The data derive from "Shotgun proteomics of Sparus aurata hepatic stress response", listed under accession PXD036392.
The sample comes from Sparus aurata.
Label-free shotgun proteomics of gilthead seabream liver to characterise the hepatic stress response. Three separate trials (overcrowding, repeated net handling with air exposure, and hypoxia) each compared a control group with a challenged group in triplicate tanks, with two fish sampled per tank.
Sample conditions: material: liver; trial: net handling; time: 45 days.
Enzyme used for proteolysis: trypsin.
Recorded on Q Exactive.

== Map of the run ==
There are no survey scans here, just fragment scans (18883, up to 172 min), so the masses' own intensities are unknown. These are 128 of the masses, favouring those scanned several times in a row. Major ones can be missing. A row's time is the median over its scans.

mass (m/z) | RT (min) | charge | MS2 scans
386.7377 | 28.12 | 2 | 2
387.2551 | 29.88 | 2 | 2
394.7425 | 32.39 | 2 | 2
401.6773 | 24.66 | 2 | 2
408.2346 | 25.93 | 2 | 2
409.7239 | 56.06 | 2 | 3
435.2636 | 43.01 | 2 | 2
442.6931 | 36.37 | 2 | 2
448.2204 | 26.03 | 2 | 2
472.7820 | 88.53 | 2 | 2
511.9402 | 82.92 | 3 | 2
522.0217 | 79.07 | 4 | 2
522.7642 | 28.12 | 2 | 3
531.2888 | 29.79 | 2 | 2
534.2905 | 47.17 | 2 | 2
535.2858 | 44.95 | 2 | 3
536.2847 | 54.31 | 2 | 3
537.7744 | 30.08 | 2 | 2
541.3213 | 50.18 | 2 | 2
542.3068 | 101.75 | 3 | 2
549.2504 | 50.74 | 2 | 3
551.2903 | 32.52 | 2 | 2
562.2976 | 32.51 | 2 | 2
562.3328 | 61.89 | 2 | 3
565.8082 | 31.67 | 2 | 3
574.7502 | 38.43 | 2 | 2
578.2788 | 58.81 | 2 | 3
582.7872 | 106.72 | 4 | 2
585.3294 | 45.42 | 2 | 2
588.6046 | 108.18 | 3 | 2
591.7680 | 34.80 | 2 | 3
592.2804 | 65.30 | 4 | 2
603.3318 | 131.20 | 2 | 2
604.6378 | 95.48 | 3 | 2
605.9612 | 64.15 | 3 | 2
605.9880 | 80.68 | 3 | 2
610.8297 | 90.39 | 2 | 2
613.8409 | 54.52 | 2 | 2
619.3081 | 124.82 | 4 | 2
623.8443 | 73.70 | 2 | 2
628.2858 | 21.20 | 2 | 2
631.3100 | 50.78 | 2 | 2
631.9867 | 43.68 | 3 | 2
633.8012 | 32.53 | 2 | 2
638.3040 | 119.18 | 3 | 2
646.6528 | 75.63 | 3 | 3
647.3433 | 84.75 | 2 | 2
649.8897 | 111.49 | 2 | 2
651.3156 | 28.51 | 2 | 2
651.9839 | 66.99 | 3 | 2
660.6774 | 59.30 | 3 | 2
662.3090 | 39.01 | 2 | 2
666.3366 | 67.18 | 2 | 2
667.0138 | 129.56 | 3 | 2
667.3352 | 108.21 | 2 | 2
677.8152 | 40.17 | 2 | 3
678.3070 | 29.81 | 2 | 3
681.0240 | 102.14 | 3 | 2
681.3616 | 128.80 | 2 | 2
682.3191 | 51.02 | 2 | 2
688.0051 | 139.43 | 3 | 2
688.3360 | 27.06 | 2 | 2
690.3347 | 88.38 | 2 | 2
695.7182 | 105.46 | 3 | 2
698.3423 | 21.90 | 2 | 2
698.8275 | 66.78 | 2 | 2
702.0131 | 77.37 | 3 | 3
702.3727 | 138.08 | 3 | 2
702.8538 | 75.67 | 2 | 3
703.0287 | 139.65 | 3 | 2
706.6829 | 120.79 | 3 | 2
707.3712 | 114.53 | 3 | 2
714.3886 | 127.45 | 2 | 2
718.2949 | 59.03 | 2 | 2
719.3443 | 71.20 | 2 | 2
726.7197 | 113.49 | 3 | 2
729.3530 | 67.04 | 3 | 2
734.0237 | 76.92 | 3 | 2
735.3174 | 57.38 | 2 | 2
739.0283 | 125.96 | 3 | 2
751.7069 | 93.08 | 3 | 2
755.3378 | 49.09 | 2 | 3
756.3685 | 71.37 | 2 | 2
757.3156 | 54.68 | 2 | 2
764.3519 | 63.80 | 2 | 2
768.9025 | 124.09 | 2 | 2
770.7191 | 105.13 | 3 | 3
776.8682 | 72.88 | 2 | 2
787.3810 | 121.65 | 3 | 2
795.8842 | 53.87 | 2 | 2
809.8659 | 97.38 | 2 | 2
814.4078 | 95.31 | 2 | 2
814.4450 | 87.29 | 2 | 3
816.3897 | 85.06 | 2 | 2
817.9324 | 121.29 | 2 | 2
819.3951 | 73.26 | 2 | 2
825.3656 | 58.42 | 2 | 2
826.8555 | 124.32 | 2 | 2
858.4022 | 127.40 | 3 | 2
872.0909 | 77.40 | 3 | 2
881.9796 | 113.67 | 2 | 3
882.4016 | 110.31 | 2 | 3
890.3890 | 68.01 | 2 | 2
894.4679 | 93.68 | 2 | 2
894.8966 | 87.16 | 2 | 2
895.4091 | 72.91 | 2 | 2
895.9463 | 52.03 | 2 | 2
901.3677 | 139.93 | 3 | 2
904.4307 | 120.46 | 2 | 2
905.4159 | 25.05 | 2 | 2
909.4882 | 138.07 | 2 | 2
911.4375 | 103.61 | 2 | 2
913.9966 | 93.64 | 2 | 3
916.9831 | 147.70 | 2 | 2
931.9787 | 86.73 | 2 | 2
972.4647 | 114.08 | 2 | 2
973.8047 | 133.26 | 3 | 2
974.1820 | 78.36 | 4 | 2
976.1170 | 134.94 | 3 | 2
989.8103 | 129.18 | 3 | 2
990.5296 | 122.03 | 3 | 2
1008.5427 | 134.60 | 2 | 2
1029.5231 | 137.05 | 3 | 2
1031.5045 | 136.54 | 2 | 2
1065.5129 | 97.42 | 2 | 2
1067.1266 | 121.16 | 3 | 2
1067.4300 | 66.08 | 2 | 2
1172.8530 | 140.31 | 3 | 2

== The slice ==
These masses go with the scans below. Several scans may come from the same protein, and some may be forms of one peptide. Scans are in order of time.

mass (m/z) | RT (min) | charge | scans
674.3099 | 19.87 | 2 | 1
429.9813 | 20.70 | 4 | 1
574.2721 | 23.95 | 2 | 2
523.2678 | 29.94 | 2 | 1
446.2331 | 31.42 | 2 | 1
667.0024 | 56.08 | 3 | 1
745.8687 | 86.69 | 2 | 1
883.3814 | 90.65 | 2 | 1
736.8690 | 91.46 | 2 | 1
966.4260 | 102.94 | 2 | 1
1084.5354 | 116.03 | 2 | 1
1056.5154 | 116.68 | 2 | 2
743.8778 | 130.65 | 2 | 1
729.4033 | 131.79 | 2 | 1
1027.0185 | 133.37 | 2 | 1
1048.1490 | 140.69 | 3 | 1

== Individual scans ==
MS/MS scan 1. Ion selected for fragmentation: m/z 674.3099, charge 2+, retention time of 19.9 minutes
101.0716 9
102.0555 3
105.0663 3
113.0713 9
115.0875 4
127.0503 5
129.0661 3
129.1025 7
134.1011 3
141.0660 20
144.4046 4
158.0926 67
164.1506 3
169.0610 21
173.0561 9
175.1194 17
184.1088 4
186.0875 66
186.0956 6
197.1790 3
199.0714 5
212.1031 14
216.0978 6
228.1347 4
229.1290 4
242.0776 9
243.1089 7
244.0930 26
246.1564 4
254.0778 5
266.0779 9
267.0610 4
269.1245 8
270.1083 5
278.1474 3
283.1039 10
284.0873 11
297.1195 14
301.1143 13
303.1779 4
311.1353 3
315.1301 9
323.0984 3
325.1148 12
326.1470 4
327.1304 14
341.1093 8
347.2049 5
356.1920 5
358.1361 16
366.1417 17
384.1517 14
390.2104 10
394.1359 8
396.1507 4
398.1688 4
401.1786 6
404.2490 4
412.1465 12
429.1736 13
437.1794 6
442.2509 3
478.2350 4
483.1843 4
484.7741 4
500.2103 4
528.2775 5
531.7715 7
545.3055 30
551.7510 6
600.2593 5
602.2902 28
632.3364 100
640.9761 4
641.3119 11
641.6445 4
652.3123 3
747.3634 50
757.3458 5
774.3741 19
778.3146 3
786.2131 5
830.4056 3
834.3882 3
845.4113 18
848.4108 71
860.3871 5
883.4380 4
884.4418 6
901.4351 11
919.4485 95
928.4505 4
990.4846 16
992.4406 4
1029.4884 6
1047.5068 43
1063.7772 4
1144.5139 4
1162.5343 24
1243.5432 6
Proposed peptide: NADGAATDSPTTAR [confident]
Protein: UDP-N-acetylglucosamine pyrophosphorylase 1, like 1 (UAP1L1, A0A671YFM0)
What each peak is: 101.0716: int(GA-CO), 129.0661: int(GA), 158.0926: a2, 169.0610: b2-NH3, 173.0561: int(DG), 175.1194: y1, 186.0875: b2, 229.1290: y2-NH3, 244.0930: int(ADG), 246.1564: y2, 283.1039: b3-H2O, 284.0873: b3-NH3, 301.1143: b3, 315.1301: int(ADGA), 341.1093: b4-NH3, 347.2049: y3, 358.1361: b4, 401.1786: a5, 412.1465: b5-NH3, 429.1736: b5, 483.1843: b6-NH3, 500.2103: b6, 528.2775: y5-NH3, 545.3055: y5, 632.3364: y6, 747.3634: y7, 830.4056: y8-H2O, 848.4108: y8, 901.4351: y9-H2O, 919.4485: y9, 990.4846: y10, 1029.4884: y11-H2O, 1047.5068: y11, 1144.5139: y12-H2O, 1162.5343: y12

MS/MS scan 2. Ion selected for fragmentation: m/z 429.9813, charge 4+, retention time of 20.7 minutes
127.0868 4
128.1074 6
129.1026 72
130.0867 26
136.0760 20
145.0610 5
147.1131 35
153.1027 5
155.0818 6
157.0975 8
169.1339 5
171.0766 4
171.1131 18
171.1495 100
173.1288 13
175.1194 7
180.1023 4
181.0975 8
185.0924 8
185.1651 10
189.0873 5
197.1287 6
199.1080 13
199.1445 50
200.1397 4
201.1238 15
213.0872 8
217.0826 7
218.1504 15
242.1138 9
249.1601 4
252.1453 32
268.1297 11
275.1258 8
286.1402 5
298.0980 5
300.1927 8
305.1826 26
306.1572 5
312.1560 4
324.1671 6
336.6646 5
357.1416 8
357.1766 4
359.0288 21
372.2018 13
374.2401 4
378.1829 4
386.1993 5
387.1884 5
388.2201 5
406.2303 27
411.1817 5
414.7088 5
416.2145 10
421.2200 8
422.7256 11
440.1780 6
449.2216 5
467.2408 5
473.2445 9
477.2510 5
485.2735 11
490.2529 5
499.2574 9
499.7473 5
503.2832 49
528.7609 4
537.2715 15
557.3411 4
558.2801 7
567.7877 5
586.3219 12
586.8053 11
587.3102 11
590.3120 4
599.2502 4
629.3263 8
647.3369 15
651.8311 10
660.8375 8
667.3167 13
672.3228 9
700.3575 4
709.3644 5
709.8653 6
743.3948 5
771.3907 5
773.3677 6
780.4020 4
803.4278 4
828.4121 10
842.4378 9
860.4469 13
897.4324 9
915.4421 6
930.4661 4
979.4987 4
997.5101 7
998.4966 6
Proposed peptide: VVTPSVHHGGVGSPTSAK [confident]
Protein: Acyl-coenzyme A thioesterase 11 (ACOT11, A0A671XTR2)
What each peak is: 129.1026: y1-H2O, 130.0867: y1-NH3, 145.0610: int(GS), 147.1131: y1, 157.0975: int(GV), 171.0766: int(TS-H2O), 171.1131: int(TP-CO), 171.1495: a2, 181.0975: int(TP-H2O), 185.0924: int(PS), 189.0873: int(TS), 199.1080: int(TP), 199.1445: b2, 200.1397: y2-H2O, 201.1238: y2-NH3, 218.1504: y2, 242.1138: int(GSP), 252.1453: y5²⁺, 268.1297: int(TPS-H2O), 275.1258: int(HH), 286.1402: int(TPS), 300.1927: b3, 305.1826: y3, 306.1572: int(SVH-H2O), 324.1671: int(SVH), 357.1766: int(PTSA), 388.2201: y4-H2O, 406.2303: y4, 421.2200: int(PSVH), 473.2445: y15³⁺, 477.2510: b10-H2O²⁺, 485.2735: y5-H2O, 490.2529: y11-H2O²⁺, 499.2574: y11²⁺, 503.2832: y5, 558.2801: int(PSVHH), 567.7877: y12²⁺, 590.3120: y6, 629.3263: y7-H2O, 647.3369: y7, 651.8311: y14-H2O²⁺, 660.8375: y14²⁺, 700.3575: y15-H2O²⁺, 709.3644: y15²⁺, 709.8653: y15²⁺+i, 803.4278: y9, 842.4378: y10-H2O, 860.4469: y10, 979.4987: y11-H2O, 997.5101: y11

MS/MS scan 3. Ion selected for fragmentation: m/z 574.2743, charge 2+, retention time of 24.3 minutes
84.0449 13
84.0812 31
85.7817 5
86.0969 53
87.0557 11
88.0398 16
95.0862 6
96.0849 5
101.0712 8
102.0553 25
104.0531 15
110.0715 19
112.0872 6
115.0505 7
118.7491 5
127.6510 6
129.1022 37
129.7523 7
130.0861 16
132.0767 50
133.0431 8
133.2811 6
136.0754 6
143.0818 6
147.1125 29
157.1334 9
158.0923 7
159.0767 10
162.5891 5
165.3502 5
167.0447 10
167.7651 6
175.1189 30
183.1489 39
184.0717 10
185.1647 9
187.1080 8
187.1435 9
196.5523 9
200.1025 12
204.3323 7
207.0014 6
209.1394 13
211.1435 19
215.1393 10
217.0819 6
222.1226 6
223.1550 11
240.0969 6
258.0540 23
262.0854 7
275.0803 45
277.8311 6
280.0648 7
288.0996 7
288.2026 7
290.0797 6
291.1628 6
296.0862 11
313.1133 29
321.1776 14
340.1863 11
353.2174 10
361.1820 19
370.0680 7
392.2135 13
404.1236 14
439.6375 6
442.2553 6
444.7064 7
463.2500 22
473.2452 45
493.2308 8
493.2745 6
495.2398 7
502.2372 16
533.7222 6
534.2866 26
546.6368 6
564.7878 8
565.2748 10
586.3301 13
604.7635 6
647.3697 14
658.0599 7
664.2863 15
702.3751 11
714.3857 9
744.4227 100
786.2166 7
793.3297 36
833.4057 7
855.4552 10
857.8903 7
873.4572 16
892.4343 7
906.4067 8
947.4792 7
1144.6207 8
Proposed peptide: NC(cam)EPLAAASSK [confident]
Protein: RNA transcription, translation and transport factor protein (RTRAF, A0A671U7G7)
What each peak is: 84.0449: imm. E-H2O, 84.0812: imm. K-NH3, 86.0969: imm. L/I, 87.0557: a1, 102.0553: imm. E, 129.1022: y1-H2O, 130.0861: y1-NH3, 133.0431: imm. C(cam), 147.1125: y1, 258.0540: b2-NH3, 275.0803: b2, 321.1776: y3, 340.1863: int(EPL), 353.2174: int(PLAA), 392.2135: y4, 404.1236: b3, 463.2500: y5, 534.2866: y6, 647.3697: y7, 744.4227: y8, 855.4552: y9-H2O

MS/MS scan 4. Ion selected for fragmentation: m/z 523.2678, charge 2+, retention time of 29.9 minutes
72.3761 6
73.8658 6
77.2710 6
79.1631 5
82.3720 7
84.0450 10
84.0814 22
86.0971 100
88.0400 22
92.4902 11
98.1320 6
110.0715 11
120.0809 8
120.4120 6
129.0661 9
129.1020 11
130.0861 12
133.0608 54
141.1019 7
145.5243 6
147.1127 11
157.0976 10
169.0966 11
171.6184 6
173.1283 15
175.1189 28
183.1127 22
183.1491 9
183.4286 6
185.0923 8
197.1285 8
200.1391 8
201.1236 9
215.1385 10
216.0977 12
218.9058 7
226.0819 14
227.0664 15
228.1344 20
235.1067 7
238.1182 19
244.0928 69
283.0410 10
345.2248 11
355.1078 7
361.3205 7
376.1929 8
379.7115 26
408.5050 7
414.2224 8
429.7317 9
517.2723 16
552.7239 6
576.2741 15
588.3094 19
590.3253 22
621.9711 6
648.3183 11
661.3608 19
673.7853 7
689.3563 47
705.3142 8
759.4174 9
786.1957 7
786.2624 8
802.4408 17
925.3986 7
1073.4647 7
Proposed peptide: unassigned

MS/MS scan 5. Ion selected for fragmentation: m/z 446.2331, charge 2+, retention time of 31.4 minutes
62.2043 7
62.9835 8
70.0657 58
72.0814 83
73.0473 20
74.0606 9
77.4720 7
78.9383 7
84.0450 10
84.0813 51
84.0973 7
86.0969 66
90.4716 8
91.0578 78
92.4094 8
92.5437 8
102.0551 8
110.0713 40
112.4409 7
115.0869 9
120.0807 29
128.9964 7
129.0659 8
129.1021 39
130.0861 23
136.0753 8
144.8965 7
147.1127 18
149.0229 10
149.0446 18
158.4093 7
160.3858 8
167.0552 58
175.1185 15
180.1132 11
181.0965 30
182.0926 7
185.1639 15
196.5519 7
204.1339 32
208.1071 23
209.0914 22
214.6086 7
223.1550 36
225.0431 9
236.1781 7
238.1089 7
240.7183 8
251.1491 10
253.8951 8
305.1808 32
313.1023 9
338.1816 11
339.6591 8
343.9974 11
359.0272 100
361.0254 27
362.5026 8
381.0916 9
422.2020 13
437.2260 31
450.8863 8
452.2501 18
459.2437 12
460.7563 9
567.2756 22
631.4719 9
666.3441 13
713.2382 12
Proposed peptide: QPVDFTGK [confident]
Protein: Protein disulfide-isomerase (LOC115582785, A0A671XF97)
What each peak is: 70.0657: imm. P, 72.0814: imm. V, 74.0606: imm. T, 84.0450: imm. Q-NH3, 84.0813: imm. K-NH3, 120.0807: imm. F, 129.1021: y1-H2O, 130.0861: y1-NH3, 147.1127: y1, 204.1339: y2, 208.1071: b2-H2O, 209.0914: b2-NH3, 305.1808: y3, 422.2020: b4-H2O, 437.2260: prec-H2O²⁺, 452.2501: y4, 567.2756: y5, 666.3441: y6

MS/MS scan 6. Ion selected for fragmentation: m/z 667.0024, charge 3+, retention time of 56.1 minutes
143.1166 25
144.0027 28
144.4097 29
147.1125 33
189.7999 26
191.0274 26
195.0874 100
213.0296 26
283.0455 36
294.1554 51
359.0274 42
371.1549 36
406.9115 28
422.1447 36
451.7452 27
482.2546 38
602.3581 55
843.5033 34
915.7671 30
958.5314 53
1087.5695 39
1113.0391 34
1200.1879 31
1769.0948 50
Proposed peptide: GHVTGIDMTEDQLEVARK [fairly confident]
Protein: Arsenite methyltransferase (AS3MT, A0A671TYC6)
What each peak is: 147.1125: y1, 195.0874: b2, 294.1554: b3, 602.3581: y5, 843.5033: y7, 958.5314: y8, 1087.5695: y9

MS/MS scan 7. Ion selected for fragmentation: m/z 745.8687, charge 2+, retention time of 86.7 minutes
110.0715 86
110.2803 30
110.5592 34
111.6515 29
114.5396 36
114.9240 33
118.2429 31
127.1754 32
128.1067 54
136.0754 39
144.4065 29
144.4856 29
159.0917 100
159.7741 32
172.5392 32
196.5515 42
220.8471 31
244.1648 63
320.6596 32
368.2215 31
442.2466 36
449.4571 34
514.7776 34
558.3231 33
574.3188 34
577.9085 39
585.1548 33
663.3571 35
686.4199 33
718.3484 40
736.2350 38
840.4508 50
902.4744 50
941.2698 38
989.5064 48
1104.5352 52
Proposed peptide: VTWDSALC(cam)TVNPK [confident]
Protein: Coronin (CORO1C, A0A671X2Y6)
What each peak is: 159.0917: imm. W, 244.1648: y2, 558.3231: y5, 718.3484: y6, 902.4744: y8, 989.5064: y9, 1104.5352: y10

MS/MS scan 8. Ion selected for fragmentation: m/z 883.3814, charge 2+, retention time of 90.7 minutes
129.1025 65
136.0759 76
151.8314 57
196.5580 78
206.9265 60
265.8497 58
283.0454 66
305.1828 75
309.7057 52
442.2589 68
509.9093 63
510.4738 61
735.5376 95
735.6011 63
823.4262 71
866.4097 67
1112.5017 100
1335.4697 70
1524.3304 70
Proposed peptide: NSGTYMC(cam)EAYNAVTGK [tentative]
Protein: Carcinoembryonic antigen-related cell adhesion molecule 20-like (LOC115577700, A0A671TXM6), if the peptide is right
What each peak is: 129.1025: y1-H2O, 136.0759: imm. Y, 305.1828: y3, 823.4262: y8, 1112.5017: y10

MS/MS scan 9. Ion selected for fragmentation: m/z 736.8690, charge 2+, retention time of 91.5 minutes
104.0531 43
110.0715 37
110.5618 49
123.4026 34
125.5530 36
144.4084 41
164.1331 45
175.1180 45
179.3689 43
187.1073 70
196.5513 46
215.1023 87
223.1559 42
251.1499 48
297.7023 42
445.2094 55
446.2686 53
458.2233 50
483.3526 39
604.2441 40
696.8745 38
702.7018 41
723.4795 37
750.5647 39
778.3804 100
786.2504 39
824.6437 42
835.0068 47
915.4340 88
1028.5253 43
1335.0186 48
Proposed peptide: DVMVLHINNFDR [fairly confident]
Protein: Protein disulfide-isomerase (LOC115582785, A0A671XF97)
What each peak is: 104.0531: imm. M, 110.0715: imm. H, 175.1180: y1, 187.1073: a2, 215.1023: b2, 223.1559: int(LH-CO), 251.1499: int(LH), 445.2094: b4, 458.2233: y7²⁺, 778.3804: y6, 915.4340: y7, 1028.5253: y8

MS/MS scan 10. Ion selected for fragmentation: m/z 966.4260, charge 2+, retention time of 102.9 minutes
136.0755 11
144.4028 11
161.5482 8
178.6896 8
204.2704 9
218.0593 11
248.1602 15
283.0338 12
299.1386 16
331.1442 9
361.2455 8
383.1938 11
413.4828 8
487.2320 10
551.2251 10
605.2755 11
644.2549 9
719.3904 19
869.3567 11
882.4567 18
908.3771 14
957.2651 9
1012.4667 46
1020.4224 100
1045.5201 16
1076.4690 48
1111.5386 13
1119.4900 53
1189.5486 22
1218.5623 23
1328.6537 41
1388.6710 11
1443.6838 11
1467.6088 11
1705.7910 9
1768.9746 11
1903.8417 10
Proposed peptide: YYGC(cam)GLVVPEC(cam)LEGC(cam)R [fairly confident]
Protein: Arsenite methyltransferase (AS3MT, A0A671TYC6)
What each peak is: 136.0755: imm. Y, 299.1386: a2, 331.1442: int(C(cam)GL), 1020.4224: y8, 1119.4900: y9, 1218.5623: y10, 1388.6710: y12

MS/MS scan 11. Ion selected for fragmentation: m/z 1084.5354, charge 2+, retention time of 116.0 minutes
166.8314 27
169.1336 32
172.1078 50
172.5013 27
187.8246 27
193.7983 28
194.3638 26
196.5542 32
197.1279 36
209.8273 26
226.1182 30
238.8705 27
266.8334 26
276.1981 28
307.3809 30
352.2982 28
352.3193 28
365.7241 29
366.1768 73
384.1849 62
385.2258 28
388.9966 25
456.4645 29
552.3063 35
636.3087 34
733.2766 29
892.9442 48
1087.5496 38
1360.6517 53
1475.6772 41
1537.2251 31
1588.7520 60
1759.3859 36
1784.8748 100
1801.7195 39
Proposed peptide: TGPGAPVLDSADAAAQFIDSHK [tentative]
Protein: Protein disulfide-isomerase (LOC115582785, A0A671XF97), if the peptide is right
What each peak is: 226.1182: int(PGA), 366.1768: b5-H2O, 384.1849: b5, 892.9442: y17²⁺, 1087.5496: y10, 1360.6517: y13, 1475.6772: y14, 1588.7520: y15, 1784.8748: y17

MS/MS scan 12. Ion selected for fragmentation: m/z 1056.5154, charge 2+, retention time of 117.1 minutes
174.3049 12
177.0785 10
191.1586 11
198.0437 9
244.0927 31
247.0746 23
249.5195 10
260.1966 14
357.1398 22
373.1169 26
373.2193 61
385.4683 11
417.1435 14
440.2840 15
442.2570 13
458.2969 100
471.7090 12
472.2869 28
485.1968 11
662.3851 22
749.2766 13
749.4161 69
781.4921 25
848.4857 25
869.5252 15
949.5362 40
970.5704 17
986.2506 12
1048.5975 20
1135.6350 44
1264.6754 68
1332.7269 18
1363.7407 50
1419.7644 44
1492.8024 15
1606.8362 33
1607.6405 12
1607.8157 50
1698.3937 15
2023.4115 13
Proposed peptide: MDSTANEVESVTVSGFPTLK [confident]
Protein: Protein disulfide-isomerase (LOC115582785, A0A671XF97)
What each peak is: 244.0927: int(NE), 247.0746: b2, 260.1966: y2, 417.1435: b4-H2O, 440.2840: y4-H2O, 458.2969: y4, 662.3851: y6, 749.2766: b7, 749.4161: y7, 848.4857: y8, 949.5362: y9, 1048.5975: y10, 1135.6350: y11, 1264.6754: y12, 1363.7407: y13, 1492.8024: y14, 1606.8362: y15

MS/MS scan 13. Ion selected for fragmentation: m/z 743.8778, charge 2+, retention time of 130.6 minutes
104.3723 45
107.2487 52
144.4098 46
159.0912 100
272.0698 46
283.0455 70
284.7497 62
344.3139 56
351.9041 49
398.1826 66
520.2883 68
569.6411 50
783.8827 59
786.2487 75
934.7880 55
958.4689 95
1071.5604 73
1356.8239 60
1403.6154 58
Proposed peptide: WTQLGAFYPFTR [fairly confident]
Protein: Alpha glucosidase 2 (gaa2, A0A671TJB7)
What each peak is: 159.0912: imm. W, 398.1826: b3-H2O, 520.2883: y4, 958.4689: y8, 1071.5604: y9

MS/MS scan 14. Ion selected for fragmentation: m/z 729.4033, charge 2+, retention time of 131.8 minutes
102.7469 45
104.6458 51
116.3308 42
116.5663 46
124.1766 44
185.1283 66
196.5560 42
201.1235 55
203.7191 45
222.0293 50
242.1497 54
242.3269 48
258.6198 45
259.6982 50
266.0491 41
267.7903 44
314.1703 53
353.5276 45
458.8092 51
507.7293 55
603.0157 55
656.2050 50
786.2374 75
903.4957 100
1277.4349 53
Proposed peptide: LAELQSLWEQIK [fairly confident]
Protein: Spectrin beta chain (SPTBN1, A0A671WI59)
What each peak is: 185.1283: b2, 314.1703: b3, 903.4957: y7

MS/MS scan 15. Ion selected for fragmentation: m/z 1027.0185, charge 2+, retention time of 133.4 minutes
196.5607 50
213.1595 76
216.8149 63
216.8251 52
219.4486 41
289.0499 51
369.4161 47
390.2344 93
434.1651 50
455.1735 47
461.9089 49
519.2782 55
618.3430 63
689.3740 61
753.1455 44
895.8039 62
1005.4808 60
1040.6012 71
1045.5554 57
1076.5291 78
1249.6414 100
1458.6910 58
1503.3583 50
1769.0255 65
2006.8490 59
Proposed peptide: LVSQDNFGFDLQAVEAATK [fairly confident]
Protein: Spectrin beta chain (SPTBN1, A0A671WI59)
What each peak is: 213.1595: b2, 390.2344: y4, 434.1651: int(DNFG), 519.2782: y5, 618.3430: y6, 689.3740: y7, 1045.5554: y10, 1249.6414: y12

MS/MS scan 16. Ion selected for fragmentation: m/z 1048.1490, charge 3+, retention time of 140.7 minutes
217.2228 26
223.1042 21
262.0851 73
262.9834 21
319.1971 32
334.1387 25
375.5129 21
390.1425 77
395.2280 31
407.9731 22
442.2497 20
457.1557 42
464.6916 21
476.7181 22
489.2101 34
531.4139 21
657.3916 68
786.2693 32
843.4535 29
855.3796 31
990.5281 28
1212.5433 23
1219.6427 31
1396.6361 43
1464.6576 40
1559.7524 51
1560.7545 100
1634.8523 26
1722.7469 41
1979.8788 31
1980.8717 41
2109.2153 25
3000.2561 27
Proposed peptide: TC(cam)QVIYNGNITGVEESFLFDC(cam)HYTFK [fairly confident]
Protein: Arsenite methyltransferase (AS3MT, A0A671TYC6)
What each peak is: 262.0851: b2, 390.1425: b3, 395.2280: y3, 489.2101: b4, 855.3796: y6, 1212.5433: y9-H2O, 1464.6576: y11, 1722.7469: y13, 1979.8788: y16, 1980.8717: y16+i
Probable co-eluting peptide: SLFGEPDEDLFGEPLGATAK, 2+, precursor 1047.01. Ions: 319.1971: y3, 657.3916: y7, 843.4535: y9, 990.5281: y10, 1559.7524: y15

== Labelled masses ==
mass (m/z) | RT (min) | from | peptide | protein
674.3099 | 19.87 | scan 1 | NADGAATDSPTTAR | UAP1L1
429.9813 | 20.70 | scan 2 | VVTPSVHHGGVGSPTSAK | ACOT11
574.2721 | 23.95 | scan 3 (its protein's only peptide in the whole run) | NC(cam)EPLAAASSK | RTRAF (rests on one peptide)
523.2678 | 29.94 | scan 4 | unlabelled | -
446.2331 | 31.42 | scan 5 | QPVDFTGK | Protein disulfide-isomerase (A0A671XF97)
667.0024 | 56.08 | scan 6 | GHVTGIDMTEDQLEVARK | AS3MT
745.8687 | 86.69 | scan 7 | VTWDSALC(cam)TVNPK | CORO1C
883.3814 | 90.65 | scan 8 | NSGTYMC(cam)EAYNAVTGK (uncertain) | Carcinoembryonic antigen-related cell adhesion molecule 20-like (A0A671TXM6), if the peptide is right
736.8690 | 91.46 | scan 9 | DVMVLHINNFDR | Protein disulfide-isomerase (A0A671XF97)
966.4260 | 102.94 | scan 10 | YYGC(cam)GLVVPEC(cam)LEGC(cam)R | AS3MT
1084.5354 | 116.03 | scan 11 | TGPGAPVLDSADAAAQFIDSHK (uncertain) | Protein disulfide-isomerase (A0A671XF97), if the peptide is right
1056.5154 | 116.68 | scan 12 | MDSTANEVESVTVSGFPTLK | Protein disulfide-isomerase (A0A671XF97)
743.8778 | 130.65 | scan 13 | WTQLGAFYPFTR | gaa2
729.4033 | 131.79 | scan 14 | LAELQSLWEQIK | SPTBN1
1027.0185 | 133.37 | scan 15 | LVSQDNFGFDLQAVEAATK | SPTBN1
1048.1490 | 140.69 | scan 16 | TC(cam)QVIYNGNITGVEESFLFDC(cam)HYTFK | AS3MT

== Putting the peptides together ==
- Scans 5, 9 and 12: 3 peptides of Protein disulfide-isomerase (LOC115582785, A0A671XF97). These scans cover residues 72-83, 159-166 and 473-492 of its 586 residues. Scan 11 may belong here too.
- Scans 6, 10 and 16: 3 peptides of Arsenite methyltransferase (AS3MT, A0A671TYC6). These scans cover residues 66-81, 104-121 and 277-302 of its 376 residues.
- Scans 14 and 15: 2 peptides of Spectrin beta chain (SPTBN1, A0A671WI59). These scans cover residues 472-490 and 1594-1605 of its 2374 residues.